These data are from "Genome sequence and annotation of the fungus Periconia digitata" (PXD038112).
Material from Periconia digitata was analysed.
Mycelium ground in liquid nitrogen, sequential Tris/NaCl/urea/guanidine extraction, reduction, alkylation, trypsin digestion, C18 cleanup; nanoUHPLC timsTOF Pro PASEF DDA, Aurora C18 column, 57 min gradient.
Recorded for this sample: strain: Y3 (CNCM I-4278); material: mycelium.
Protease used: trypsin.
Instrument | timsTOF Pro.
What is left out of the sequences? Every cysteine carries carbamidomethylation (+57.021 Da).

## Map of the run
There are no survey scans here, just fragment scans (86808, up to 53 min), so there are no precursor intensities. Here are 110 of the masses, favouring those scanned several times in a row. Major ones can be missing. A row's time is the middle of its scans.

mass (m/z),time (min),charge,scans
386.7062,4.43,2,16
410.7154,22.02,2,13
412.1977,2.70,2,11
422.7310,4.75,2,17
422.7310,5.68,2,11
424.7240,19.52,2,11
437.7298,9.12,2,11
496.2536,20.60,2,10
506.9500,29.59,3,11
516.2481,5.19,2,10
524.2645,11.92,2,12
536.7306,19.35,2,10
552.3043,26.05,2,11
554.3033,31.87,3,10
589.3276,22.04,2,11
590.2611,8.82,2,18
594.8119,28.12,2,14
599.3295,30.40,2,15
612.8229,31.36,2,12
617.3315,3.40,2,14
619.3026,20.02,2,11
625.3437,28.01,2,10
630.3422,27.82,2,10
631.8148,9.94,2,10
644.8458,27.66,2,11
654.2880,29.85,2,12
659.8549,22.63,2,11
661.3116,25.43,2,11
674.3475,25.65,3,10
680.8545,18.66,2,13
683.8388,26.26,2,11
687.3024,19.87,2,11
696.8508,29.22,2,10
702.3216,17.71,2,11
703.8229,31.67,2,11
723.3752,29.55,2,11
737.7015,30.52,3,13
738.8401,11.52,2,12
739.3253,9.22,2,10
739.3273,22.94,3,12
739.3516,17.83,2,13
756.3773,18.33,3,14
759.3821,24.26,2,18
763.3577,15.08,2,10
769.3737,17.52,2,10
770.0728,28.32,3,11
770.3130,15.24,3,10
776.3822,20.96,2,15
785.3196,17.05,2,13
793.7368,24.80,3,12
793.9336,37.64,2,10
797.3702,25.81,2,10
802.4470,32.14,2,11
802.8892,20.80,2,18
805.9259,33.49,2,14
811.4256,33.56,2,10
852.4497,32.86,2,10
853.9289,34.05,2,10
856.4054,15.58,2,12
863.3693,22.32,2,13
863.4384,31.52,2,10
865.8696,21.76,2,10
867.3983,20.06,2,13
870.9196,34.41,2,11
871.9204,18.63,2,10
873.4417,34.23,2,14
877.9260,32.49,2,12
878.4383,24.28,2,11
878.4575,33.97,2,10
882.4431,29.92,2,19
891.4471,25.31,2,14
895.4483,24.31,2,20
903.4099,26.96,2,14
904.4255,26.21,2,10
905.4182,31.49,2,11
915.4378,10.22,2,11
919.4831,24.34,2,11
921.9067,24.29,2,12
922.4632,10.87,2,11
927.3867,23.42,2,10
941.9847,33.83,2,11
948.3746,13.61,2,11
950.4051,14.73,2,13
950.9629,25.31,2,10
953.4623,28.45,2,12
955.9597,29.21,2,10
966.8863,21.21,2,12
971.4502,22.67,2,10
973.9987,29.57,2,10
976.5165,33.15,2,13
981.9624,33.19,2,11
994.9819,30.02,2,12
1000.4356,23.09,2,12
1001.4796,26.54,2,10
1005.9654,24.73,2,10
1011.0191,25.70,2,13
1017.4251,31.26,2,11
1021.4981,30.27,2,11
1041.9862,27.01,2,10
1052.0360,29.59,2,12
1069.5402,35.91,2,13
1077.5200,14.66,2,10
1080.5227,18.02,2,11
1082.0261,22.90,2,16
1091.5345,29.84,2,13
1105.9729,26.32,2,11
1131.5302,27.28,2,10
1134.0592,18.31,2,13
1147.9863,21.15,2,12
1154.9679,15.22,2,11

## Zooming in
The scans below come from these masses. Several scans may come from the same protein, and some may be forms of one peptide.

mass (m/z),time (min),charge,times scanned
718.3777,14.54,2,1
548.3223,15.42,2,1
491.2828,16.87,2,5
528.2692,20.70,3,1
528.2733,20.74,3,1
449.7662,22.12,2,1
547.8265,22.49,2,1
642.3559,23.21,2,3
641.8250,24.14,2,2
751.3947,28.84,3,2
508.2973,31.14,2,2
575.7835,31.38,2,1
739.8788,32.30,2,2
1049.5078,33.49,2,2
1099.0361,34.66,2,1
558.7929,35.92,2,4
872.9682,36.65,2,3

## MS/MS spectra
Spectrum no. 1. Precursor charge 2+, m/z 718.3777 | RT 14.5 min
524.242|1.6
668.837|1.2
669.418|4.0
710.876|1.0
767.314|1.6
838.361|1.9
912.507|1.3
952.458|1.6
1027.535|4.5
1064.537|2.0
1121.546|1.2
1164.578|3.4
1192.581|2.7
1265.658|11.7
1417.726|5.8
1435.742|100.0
Fragment ions: 524.242 b5, 668.837 y13++, 669.418 y7, 767.314 b7, 838.361 b8, 912.507 y9, 1027.535 y10, 1064.537 b10, 1121.546 b11, 1164.578 y11, 1192.581 b12, 1265.658 y12, 1435.742 precursor
Putative IDs:
* VATHDQDALLGAPK	99%

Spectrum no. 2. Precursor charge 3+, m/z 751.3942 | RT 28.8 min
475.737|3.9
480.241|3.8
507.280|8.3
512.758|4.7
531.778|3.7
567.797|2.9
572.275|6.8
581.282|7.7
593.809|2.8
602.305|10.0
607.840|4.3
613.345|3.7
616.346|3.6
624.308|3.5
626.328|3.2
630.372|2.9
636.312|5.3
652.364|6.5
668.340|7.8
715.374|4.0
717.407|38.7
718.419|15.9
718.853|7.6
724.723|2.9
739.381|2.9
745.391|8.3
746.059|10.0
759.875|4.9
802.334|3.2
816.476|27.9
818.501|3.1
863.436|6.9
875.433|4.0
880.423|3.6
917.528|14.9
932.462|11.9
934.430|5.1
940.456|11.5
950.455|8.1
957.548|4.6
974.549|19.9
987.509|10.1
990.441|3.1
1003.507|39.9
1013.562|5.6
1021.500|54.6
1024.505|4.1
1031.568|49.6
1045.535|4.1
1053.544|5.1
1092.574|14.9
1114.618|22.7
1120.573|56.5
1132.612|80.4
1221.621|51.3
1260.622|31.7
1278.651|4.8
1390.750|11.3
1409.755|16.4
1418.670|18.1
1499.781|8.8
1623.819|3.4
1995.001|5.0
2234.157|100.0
Fragment ions: 475.737 b10++, 507.280 y10-H2O++, 602.305 b13-H2O++, 607.840 y12-NH3++, 613.345 y5-NH3, 616.346 y12++, 630.372 y5, 636.312 b7, 668.340 b15++, 717.407 y6, 718.853 b16++, 745.391 precursor-H2O+++, 759.875 b17-NH3++, 816.476 y7, 863.436 b9, 917.528 y8, 932.462 b10-H2O, 940.456 b20++, 950.455 b10, 974.549 y9, 1003.507 b11-H2O, 1013.562 y10-H2O, 1021.500 b11, 1031.568 y10, 1053.544 b22++, 1092.574 a12, 1114.618 y11-H2O, 1120.573 b12, 1132.612 y11, 1221.621 b13, 1260.622 b14-H2O, 1278.651 b14
Putative IDs:
* AGGAELHNISAVTGGTVSQEIIK	99%

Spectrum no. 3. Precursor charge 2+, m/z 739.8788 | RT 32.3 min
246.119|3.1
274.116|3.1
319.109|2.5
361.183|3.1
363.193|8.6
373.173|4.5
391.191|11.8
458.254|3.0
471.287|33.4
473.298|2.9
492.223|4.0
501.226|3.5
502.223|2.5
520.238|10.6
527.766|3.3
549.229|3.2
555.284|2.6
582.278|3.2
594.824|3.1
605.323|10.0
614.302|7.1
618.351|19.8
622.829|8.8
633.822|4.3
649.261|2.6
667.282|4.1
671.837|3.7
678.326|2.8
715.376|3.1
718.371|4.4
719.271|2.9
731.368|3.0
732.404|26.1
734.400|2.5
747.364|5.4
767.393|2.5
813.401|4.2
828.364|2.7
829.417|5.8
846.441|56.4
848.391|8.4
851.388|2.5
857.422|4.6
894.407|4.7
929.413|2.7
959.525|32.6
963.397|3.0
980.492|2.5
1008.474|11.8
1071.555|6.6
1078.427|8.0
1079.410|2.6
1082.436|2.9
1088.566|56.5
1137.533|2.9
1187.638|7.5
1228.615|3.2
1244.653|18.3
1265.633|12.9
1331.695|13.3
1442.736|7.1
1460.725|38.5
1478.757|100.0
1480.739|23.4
Fragment ions: 274.116 b3-H2O, 391.191 b4, 471.287 y4, 502.223 b5-H2O, 520.238 b5, 618.351 y5, 622.829 y11++, 715.376 y6-NH3, 731.368 precursor-NH3++, 732.404 y6, 747.364 b7, 829.417 y7-NH3, 846.441 y7, 959.525 y8, 1008.474 b9, 1071.555 y9-NH3, 1088.566 y9, 1187.638 y10, 1244.653 y11, 1331.695 y12, 1478.757 precursor
Putative IDs:
* FSGVEINNFPNLK	99%

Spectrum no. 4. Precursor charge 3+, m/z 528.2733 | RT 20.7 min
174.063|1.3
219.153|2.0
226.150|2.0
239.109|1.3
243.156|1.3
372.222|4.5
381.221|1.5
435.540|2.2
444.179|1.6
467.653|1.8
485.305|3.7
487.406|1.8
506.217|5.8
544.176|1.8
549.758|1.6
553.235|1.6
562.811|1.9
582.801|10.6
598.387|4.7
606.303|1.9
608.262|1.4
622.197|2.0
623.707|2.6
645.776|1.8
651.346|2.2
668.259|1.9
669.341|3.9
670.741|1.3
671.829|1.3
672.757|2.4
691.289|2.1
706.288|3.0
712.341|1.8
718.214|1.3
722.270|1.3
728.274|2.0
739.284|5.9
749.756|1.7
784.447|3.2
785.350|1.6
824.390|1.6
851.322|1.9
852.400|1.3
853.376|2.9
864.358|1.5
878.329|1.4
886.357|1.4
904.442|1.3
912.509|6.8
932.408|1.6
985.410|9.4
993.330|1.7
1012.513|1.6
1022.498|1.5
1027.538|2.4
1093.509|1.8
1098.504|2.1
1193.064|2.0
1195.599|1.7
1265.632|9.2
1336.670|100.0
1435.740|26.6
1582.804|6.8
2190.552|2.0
Against scan 1, this peptide measures about 147.06 Da heavier. Recurring here: that scan's y9, y10 and y12.
Fragment ions: 243.156 y5++, 372.222 y4, 485.305 y5, 549.758 b10++, 582.801 y11++, 598.387 y6, 606.303 b11++, 784.447 y8, 912.509 y9, 1027.538 y10, 1098.504 b10, 1265.632 y12, 1336.670 y13, 1435.740 y14, 1582.804 precursor
Putative IDs:
* FVATHDQDALLGAPK	99%

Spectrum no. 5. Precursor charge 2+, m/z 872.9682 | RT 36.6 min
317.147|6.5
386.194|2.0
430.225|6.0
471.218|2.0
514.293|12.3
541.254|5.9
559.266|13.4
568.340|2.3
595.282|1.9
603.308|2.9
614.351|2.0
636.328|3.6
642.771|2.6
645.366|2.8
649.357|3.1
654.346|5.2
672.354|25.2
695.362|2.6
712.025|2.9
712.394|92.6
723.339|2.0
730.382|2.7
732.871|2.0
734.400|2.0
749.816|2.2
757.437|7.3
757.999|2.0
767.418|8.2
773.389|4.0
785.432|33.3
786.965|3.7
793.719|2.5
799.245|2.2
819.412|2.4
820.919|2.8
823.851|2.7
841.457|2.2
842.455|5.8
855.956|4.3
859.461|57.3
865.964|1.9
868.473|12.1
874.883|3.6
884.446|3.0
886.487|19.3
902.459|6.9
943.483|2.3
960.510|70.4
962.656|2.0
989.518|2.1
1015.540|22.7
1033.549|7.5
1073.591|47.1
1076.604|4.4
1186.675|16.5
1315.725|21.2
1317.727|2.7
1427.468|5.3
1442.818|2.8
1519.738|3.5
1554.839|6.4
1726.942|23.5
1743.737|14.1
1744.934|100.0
Fragment ions: 317.147 b4, 430.225 b5, 514.293 y5, 541.254 b6-H2O, 559.266 b6, 649.357 y12-H2O++, 654.346 b7-H2O, 672.354 b7, 695.362 y7-NH3, 712.394 y7, 734.400 y14-H2O++, 757.437 a8, 767.418 b8-H2O, 785.432 b8, 841.457 y8-H2O, 859.461 y8, 868.473 b9-H2O, 886.487 b9, 943.483 y9-NH3, 960.510 y9, 1015.540 b10-H2O, 1033.549 b10, 1073.591 y10, 1186.675 y11, 1315.725 y12, 1554.839 y15-H2O, 1744.934 precursor
Putative IDs:
* ATSGIELLTFPTPNGVK	99%

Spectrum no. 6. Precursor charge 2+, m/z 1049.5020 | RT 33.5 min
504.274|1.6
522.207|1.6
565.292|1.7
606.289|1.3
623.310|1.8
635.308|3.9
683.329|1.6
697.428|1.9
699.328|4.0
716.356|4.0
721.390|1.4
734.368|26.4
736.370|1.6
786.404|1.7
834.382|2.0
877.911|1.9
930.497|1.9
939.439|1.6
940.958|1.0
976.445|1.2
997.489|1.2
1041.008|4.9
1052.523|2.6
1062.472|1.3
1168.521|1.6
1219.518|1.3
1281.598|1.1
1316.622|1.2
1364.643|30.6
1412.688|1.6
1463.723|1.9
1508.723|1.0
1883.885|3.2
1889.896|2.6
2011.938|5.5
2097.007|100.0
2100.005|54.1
Fragment ions: 565.292 y5, 635.308 b5, 716.356 b6-H2O, 734.368 b6, 877.911 y15++, 930.497 b8, 939.439 y8, 1041.008 precursor-NH3++, 1168.521 y10, 1364.643 y12, 1463.723 y13, 1883.885 y16
Putative IDs:
* ITEQYVPVDNTCIFDGVK	90%

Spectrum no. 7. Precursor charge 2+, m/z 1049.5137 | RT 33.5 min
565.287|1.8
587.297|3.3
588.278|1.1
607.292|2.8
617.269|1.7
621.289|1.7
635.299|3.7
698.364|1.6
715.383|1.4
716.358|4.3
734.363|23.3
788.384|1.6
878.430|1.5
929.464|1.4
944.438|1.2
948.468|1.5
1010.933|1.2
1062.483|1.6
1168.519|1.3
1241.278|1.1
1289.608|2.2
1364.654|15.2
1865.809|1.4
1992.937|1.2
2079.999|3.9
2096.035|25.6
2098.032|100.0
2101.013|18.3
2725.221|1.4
Same precursor as scan 6 and at about the same time. The peaks in common include that scan's b5, b6, y5, y10 and y12.
Fragment ions: 565.287 y5, 635.299 b5, 716.358 b6-H2O, 734.363 b6, 1168.519 y10, 1364.654 y12
Putative IDs:
* ITEQYVPVDNTCIFDGVK	60%

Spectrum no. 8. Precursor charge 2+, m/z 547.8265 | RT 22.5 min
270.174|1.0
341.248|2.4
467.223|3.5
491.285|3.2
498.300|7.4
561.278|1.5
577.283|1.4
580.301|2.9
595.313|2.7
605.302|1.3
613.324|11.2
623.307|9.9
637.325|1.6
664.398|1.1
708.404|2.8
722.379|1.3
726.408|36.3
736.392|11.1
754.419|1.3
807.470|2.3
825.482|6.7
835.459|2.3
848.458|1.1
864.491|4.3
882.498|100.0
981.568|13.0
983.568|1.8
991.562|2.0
Fragment ions: 467.223 internal-LDTH, 491.285 y9++, 498.300 y4, 595.313 y5-H2O, 613.324 y5, 708.404 y6-H2O, 726.408 y6, 807.470 y7-H2O, 825.482 y7, 835.459 b8, 864.491 y8-H2O, 882.498 y8, 981.568 y9
Putative IDs:
* LVGVLDTHLK	99%

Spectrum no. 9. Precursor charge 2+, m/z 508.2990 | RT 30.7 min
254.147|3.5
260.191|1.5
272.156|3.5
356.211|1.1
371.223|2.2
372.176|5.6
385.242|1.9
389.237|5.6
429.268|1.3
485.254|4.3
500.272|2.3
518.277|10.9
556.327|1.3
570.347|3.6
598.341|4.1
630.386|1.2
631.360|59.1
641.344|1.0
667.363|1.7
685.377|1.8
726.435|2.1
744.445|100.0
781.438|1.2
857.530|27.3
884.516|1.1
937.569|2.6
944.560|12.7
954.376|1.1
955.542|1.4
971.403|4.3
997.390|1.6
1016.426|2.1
Fragment ions: 254.147 b3-H2O, 272.156 b3, 371.223 y3-H2O, 372.176 internal-LEE, 385.242 b4, 389.237 y3, 429.268 y7++, 485.254 internal-LLEE, 500.272 y4-H2O, 518.277 y4, 631.360 y5, 726.435 y6-H2O, 744.445 y6, 857.530 y7, 944.560 y8
Putative IDs:
* ASILLEELK	99%

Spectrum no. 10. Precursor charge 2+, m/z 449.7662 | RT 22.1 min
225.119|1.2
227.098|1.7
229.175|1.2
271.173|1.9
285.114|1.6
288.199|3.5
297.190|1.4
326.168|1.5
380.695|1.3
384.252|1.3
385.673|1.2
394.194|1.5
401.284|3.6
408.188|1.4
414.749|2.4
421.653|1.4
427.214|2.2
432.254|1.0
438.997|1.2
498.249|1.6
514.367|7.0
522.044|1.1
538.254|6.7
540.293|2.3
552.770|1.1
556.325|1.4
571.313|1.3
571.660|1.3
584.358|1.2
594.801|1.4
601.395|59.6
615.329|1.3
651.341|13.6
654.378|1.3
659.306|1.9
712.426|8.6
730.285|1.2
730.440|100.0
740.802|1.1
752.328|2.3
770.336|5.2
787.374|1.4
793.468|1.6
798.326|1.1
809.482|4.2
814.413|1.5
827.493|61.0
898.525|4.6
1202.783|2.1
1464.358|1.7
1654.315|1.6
Fragment ions: 271.173 y2-NH3, 288.199 y2, 401.284 y3, 427.214 internal-PESL, 498.249 b5, 514.367 y4, 601.395 y5, 712.426 y6-H2O, 730.440 y6, 809.482 y7-H2O, 827.493 y7, 898.525 precursor
Putative IDs:
* APESLLIR	99%

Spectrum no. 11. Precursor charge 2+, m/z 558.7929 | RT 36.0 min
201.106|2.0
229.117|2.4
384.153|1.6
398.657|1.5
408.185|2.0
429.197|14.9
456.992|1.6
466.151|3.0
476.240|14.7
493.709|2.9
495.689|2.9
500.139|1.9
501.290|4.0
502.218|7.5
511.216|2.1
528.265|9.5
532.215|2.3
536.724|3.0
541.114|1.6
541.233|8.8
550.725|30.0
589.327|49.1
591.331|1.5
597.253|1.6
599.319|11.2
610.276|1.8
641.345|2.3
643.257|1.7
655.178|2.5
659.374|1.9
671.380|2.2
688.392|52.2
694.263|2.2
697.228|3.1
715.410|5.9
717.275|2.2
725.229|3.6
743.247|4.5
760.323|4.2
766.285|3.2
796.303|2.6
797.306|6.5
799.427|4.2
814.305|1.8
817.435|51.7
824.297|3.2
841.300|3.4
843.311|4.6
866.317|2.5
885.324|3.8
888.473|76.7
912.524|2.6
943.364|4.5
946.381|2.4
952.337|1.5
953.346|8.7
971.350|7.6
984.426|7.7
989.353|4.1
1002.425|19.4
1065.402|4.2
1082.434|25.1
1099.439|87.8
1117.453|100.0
Fragment ions: 229.117 b2, 429.197 b4, 476.240 y4, 501.290 y9++, 528.265 b5, 589.327 y5, 641.345 b6, 671.380 y6-NH3, 688.392 y6, 799.427 y7-H2O, 817.435 y7, 888.473 y8
Putative IDs:
* DLAEVLDSVR	99%

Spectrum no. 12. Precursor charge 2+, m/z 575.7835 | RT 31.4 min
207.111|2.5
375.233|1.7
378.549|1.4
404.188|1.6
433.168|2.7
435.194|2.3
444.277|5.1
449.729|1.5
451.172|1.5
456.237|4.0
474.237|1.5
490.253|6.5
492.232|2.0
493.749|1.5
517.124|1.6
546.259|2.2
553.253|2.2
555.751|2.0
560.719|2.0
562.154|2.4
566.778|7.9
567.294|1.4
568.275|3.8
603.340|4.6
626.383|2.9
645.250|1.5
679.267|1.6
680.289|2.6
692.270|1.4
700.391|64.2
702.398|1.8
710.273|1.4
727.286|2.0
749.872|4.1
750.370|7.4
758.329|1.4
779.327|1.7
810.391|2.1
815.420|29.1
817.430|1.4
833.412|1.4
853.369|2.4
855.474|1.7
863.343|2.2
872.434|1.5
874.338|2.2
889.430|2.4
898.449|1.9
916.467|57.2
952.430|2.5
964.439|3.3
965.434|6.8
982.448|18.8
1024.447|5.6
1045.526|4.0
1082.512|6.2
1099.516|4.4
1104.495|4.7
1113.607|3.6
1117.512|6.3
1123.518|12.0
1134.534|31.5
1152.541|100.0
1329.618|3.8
Fragment ions: 207.111 a2, 375.233 y3, 433.168 b4-H2O, 449.729 y8-H2O++, 451.172 b4, 490.253 y4, 566.778 precursor-H2O++, 603.340 y5, 700.391 y6, 758.329 b7-H2O, 815.420 y7, 889.430 b8, 898.449 y8-H2O, 916.467 y8, 1045.526 y9-H2O
Putative IDs:
* SFTDPLDISR	99%

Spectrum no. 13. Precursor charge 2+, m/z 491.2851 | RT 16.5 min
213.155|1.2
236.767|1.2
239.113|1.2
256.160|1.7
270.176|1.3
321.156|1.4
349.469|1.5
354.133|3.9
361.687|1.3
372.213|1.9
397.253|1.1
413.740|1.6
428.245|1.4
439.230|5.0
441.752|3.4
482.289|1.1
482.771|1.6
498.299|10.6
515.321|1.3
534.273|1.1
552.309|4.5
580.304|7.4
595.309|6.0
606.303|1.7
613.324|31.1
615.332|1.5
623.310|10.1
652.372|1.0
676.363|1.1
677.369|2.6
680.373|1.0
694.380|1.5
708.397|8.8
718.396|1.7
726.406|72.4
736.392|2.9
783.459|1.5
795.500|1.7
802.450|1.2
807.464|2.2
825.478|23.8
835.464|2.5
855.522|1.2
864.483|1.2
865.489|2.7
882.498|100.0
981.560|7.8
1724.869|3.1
Relative to scan 8, the neutral mass is about 113.08 Da lighter. The peaks in common include scan 8's y4, y5, y6, y7 and y8.
Fragment ions: 239.113 internal-TH, 256.160 b3, 397.253 y3, 441.752 y8++, 482.771 precursor-NH3++, 498.299 y4, 595.309 y5-H2O, 613.324 y5, 708.397 y6-H2O, 726.406 y6, 807.464 y7-H2O, 825.478 y7, 835.464 b8, 864.483 y8-H2O, 882.498 y8, 981.560 precursor
Putative IDs:
* VGVLDTHLK	99%

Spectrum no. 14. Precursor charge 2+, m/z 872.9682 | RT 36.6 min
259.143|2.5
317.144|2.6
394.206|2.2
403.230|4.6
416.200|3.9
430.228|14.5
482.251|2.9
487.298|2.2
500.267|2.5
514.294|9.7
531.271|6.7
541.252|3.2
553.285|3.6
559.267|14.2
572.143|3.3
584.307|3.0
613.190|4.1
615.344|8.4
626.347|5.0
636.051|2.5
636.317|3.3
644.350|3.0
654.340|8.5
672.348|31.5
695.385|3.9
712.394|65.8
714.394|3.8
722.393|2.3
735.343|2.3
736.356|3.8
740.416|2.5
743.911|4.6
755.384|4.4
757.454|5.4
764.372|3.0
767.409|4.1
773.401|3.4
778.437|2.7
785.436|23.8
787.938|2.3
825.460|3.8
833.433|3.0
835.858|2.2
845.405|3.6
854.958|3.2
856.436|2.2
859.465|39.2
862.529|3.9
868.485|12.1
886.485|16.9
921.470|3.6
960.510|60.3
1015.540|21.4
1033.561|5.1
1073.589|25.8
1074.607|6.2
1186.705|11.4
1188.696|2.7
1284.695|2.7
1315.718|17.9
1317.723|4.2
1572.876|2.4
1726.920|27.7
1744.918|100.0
The same precursor as scan 5 and at about the same time. The peaks in common include that scan's b9, b10, y5, y7, y8, y9, y10 and y12.
Fragment ions: 317.144 b4, 430.228 b5, 514.294 y5, 531.271 a6, 541.252 b6-H2O, 559.267 b6, 615.344 y6, 654.340 b7-H2O, 672.348 b7, 712.394 y7, 785.436 b8, 859.465 y8, 868.485 b9-H2O, 886.485 b9, 960.510 y9, 1015.540 b10-H2O, 1033.561 b10, 1073.589 y10, 1315.718 y12, 1572.876 y15
Putative IDs:
* ATSGIELLTFPTPNGVK	99%

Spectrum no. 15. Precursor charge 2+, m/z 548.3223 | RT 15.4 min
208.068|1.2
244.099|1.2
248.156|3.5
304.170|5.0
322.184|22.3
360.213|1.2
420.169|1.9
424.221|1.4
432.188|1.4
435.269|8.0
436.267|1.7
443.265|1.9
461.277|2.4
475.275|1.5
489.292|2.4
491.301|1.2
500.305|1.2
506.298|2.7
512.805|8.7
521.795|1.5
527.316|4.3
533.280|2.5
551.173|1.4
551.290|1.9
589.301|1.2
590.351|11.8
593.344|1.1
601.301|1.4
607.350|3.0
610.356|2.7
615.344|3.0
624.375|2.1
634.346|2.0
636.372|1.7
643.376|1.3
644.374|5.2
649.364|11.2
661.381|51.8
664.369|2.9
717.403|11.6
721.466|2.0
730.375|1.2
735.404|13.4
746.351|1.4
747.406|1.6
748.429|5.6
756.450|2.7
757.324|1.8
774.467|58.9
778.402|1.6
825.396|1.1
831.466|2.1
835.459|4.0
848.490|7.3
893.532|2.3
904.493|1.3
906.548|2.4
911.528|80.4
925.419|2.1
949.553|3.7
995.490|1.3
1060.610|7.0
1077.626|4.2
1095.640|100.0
Fragment ions: 248.156 y2, 304.170 b3-H2O, 322.184 b3, 435.269 b4, 475.275 b9++, 489.292 y4, 506.298 b5, 512.805 y9++, 590.351 y5, 607.350 b6, 643.376 y6-H2O, 661.381 y6, 717.403 b7-H2O, 735.404 b7, 756.450 y7-H2O, 774.467 y7, 831.466 b8-NH3, 848.490 b8, 893.532 y8-H2O, 911.528 y8, 949.553 b9, 1095.640 precursor
Putative IDs:
* ALHIATQLTK	99%

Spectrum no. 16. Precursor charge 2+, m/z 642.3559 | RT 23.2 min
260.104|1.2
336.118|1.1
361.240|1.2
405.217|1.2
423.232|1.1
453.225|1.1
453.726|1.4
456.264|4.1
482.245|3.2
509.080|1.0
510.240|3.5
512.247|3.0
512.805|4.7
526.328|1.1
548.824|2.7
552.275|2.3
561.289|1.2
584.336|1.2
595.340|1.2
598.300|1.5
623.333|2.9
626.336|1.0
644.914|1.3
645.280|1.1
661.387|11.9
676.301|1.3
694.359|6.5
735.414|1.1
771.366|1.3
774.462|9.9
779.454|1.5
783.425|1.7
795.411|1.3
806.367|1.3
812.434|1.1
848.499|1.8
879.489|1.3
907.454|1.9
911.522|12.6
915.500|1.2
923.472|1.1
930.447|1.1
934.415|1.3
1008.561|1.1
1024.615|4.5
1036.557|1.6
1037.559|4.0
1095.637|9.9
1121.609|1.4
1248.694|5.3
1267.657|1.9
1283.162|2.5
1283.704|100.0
Against scan 15, this peptide measures about 188.07 Da heavier. Shared peaks include that scan's y6, y7, y8 and y9++. Shifted by that mass: that scan's b3 to 510.240 (b5 here), b4 to 623.333 (b6 here), b5 to 694.359 (b7 here), b6 to 795.411 (b8 here), b7 to 923.472 (b9 here).
Fragment ions: 260.104 b3, 361.240 y3, 423.232 internal-HIAT, 453.225 b9-H2O++, 453.726 b9-NH3++, 456.264 y8++, 510.240 b5, 512.805 y9++, 623.333 b6, 661.387 y6, 694.359 b7, 774.462 y7, 795.411 b8, 911.522 y8, 923.472 b9, 1008.561 a10, 1024.615 y9, 1036.557 b10, 1095.637 y10, 1283.704 precursor
Putative IDs:
* GMALHIATQLTK	99%

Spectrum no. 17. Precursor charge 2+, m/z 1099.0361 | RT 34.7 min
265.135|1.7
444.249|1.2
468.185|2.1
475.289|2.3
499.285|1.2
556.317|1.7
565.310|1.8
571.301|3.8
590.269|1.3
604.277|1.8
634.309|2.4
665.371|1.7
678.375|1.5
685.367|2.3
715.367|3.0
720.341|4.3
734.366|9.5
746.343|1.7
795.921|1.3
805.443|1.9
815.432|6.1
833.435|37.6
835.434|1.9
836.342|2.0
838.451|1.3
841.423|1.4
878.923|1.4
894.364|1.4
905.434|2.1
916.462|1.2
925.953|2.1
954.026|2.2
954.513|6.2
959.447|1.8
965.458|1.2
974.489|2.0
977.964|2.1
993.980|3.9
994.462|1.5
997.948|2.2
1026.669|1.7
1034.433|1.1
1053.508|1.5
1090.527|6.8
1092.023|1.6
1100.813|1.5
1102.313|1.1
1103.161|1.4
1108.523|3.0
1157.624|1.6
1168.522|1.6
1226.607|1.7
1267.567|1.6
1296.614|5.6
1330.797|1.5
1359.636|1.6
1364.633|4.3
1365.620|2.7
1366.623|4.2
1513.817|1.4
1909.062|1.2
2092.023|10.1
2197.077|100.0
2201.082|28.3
Against scan 6, this peptide measures about 99.07 Da heavier. Shared peaks include scan 6's y10 and y12. Moved by the same mass: scan 6's b5 to 734.366 (b6 here), b6 to 833.435 (b7 here).
Fragment ions: 571.301 b5, 634.309 y11++, 678.375 y6, 734.366 b6, 805.443 a7, 815.432 b7-H2O, 833.435 b7, 1053.508 y9, 1090.527 precursor-NH3++, 1168.522 y10, 1267.567 y11, 1364.633 y12, 2197.077 precursor
Putative IDs:
* VITEQYVPVDNTCIFDGVK	90%

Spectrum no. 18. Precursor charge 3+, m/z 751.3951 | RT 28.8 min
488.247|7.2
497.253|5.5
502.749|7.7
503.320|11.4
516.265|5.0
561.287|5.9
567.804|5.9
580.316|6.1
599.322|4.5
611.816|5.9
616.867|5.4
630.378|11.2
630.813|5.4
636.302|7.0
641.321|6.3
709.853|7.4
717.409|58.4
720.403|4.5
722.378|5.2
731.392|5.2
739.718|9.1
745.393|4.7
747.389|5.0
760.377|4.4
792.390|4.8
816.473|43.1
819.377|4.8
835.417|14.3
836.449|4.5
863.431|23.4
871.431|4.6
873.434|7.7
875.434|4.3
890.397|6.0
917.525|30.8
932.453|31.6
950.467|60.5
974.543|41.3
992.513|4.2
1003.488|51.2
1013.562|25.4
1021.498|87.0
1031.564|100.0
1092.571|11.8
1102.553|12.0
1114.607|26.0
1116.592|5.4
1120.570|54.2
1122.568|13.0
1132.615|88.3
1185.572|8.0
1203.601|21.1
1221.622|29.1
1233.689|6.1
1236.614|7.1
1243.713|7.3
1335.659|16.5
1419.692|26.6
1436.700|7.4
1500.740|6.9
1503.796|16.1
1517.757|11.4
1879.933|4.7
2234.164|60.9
The same precursor as scan 2 and at about the same time. Shared peaks include scan 2's b13, y5, y6, y7, y8, y9, y10 and y11.
Fragment ions: 630.378 y5, 630.813 b14-H2O++, 636.302 b7, 709.853 b16-H2O++, 717.409 y6, 745.393 precursor-H2O+++, 816.473 y7, 863.431 b9, 917.525 y8, 932.453 b10-H2O, 950.467 b10, 974.543 y9, 1003.488 b11-H2O, 1013.562 y10-H2O, 1021.498 b11, 1031.564 y10, 1092.571 a12, 1102.553 b12-H2O, 1114.607 y11-H2O, 1120.570 b12, 1132.615 y11, 1203.601 b13-H2O, 1221.622 b13, 1335.659 b15, 1419.692 b16-NH3, 1436.700 b16, 1517.757 b17-H2O
Putative IDs:
* AGGAELHNISAVTGGTVSQEIIK	98%

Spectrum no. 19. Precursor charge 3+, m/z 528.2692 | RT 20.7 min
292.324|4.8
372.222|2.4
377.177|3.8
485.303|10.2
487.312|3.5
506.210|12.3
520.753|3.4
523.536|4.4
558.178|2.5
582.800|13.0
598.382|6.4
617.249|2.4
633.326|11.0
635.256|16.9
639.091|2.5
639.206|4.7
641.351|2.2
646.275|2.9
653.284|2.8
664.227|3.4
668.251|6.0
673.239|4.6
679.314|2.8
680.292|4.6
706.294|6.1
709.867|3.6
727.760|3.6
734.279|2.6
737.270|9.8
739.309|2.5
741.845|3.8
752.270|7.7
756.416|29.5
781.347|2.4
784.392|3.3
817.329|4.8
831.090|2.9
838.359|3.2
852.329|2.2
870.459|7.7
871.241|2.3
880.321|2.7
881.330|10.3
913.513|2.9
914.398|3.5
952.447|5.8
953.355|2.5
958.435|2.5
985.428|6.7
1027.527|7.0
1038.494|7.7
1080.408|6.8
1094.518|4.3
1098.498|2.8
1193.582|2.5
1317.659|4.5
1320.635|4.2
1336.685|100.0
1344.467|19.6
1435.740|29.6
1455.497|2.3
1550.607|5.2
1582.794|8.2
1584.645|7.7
Same precursor as scan 4 and at about the same time. Shared peaks include scan 4's b10, y4, y5, y6, y10, y11++, y13 and y14.
Fragment ions: 372.222 y4, 485.303 y5, 582.800 y11++, 598.382 y6, 633.326 y12++, 709.867 b14-H2O++, 781.347 b7-H2O, 914.398 b8, 985.428 b9, 1027.527 y10, 1098.498 b10, 1193.582 b11-H2O, 1336.685 y13, 1435.740 y14
Putative IDs:
* FVATHDQDALLGAPK	99%

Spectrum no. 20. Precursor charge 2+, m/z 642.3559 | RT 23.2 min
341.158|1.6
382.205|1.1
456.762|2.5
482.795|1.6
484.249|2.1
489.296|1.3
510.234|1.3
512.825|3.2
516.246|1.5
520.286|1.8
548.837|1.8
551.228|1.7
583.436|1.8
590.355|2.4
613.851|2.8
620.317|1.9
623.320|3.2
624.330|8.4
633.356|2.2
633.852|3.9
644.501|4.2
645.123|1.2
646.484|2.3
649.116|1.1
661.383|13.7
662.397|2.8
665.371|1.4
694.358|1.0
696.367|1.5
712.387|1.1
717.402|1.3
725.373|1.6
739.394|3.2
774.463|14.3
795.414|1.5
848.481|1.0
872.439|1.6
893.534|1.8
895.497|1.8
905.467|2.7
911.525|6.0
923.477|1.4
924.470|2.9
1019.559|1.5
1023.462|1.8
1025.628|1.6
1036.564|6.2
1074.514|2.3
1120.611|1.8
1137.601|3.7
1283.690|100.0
The same precursor as scan 16 and at about the same time. Shared peaks include that scan's b6, b7, b8, b9, b10, y6, y7 and y8.
Fragment ions: 489.296 y4, 590.355 y5, 613.851 y11++, 623.320 b6, 633.356 precursor-H2O++, 633.852 precursor-NH3++, 661.383 y6, 694.358 b7, 774.463 y7, 795.414 b8, 893.534 y8-H2O, 905.467 b9-H2O, 911.525 y8, 923.477 b9, 1036.564 b10, 1137.601 b11
Putative IDs:
* GMALHIATQLTK	99%

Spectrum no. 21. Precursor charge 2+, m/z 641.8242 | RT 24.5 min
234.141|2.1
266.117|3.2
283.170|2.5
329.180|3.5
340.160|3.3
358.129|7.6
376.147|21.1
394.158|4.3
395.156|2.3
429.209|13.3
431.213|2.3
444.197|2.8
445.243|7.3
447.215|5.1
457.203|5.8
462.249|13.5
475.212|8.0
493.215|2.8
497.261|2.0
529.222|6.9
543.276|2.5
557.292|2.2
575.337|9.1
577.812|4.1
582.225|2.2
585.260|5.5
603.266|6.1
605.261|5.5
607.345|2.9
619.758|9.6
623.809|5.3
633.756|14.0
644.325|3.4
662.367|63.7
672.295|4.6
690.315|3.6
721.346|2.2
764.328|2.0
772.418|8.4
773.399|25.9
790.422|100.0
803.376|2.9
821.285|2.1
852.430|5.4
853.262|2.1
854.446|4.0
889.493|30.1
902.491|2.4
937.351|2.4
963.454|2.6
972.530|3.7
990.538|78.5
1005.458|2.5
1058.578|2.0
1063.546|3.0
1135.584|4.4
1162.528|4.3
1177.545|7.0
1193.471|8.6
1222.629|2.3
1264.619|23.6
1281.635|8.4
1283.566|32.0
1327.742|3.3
Fragment ions: 234.141 y2, 329.180 internal-TVQ, 376.147 b3-H2O, 394.158 b3, 445.243 y8++, 462.249 y4, 475.212 b4-H2O, 575.337 y5, 603.266 b5-H2O, 662.367 y6, 772.418 y7-H2O, 773.399 y7-NH3, 790.422 y7, 803.376 b7-H2O, 889.493 y8, 972.530 y9-H2O, 990.538 y9, 1135.584 y10-H2O
Putative IDs:
* EYTVQSIDISK	99%

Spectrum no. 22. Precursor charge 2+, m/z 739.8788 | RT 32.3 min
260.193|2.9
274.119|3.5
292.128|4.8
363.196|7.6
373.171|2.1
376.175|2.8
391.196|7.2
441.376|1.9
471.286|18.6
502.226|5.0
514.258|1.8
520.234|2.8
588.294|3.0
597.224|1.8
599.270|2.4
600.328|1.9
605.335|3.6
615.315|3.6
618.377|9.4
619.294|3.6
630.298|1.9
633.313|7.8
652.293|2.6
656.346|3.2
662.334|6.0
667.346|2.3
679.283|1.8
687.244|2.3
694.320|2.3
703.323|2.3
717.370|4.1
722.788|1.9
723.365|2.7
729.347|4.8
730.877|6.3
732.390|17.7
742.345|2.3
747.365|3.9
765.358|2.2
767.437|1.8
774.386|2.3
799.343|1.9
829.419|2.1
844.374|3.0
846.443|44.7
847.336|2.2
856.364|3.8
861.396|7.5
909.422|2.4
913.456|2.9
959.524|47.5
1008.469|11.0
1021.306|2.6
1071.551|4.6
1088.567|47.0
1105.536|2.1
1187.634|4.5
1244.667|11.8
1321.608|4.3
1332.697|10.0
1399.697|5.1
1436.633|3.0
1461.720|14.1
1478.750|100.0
Same precursor as scan 3 and at about the same time. The peaks in common include scan 3's b9, y4, y6, y7, y8, y9, y10 and y11.
Fragment ions: 260.193 y2, 274.119 b3-H2O, 292.128 b3, 373.171 internal-SGVE, 391.196 b4, 471.286 y4, 502.226 b5-H2O, 520.234 b5, 615.315 b6-H2O, 633.313 b6, 729.347 b7-H2O, 730.877 precursor-H2O++, 732.390 y6, 747.365 b7, 829.419 y7-NH3, 844.374 b8-NH3, 846.443 y7, 861.396 b8, 959.524 y8, 1008.469 b9, 1071.551 y9-NH3, 1088.567 y9, 1105.536 b10, 1187.634 y10, 1244.667 y11, 1478.750 precursor
Putative IDs:
* FSGVEINNFPNLK	99%

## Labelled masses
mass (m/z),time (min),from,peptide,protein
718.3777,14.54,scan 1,VATHDQDALLGAPK,NEDD8-activating enzyme E1 regulatory subunit (A0A9W4UA82)
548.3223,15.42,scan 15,ALHIATQLTK,NEDD8-activating enzyme E1 regulatory subunit (A0A9W4UA82)
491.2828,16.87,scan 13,VGVLDTHLK,Glutathione S-transferase II (A0A9W4XWK6)
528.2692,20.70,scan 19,FVATHDQDALLGAPK,NEDD8-activating enzyme E1 regulatory subunit (A0A9W4UA82)
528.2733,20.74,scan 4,FVATHDQDALLGAPK,NEDD8-activating enzyme E1 regulatory subunit (A0A9W4UA82)
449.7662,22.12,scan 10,APESLLIR,NEDD8-activating enzyme E1 regulatory subunit (A0A9W4UA82)
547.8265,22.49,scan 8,LVGVLDTHLK,Glutathione S-transferase II (A0A9W4XWK6)
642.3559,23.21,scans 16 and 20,GMALHIATQLTK,NEDD8-activating enzyme E1 regulatory subunit (A0A9W4UA82)
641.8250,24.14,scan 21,EYTVQSIDISK,Glutathione S-transferase II (A0A9W4XWK6)
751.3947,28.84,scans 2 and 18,AGGAELHNISAVTGGTVSQEIIK,NEDD8-activating enzyme E1 regulatory subunit (A0A9W4UA82)
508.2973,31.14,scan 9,ASILLEELK,Glutathione S-transferase II (A0A9W4XWK6)
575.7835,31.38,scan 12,SFTDPLDISR,Glutathione S-transferase II (A0A9W4XWK6)
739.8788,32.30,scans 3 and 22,FSGVEINNFPNLK,Glutathione S-transferase II (A0A9W4XWK6)
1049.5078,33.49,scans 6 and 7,ITEQYVPVDNTCIFDGVK,NEDD8-activating enzyme E1 regulatory subunit (A0A9W4UA82)
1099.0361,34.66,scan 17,VITEQYVPVDNTCIFDGVK,NEDD8-activating enzyme E1 regulatory subunit (A0A9W4UA82)
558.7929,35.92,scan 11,DLAEVLDSVR,NEDD8-activating enzyme E1 regulatory subunit (A0A9W4UA82)
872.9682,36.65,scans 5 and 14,ATSGIELLTFPTPNGVK,Glutathione S-transferase II (A0A9W4XWK6)

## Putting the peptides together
- Scans 1, 2, 4, 6, 10, 11, 15, 16, 17, 18, 19 and 20: 9 peptides of NEDD8-activating enzyme E1 regulatory subunit (PDIGIT_LOCUS5538, A0A9W4UA82). These scans cover residues 300-307, 360-369, 445-459, 477-488 and 516-557 of its 565 residues. Scan 7 may belong here too.
- Scans 3, 5, 8, 9, 12, 13, 14, 21 and 22: 7 peptides of Glutathione S-transferase II (PDIGIT_LOCUS14204, A0A9W4XWK6). These scans cover residues 47-72, 78-88, 139-148, 192-201 and 227-239 of its 303 residues.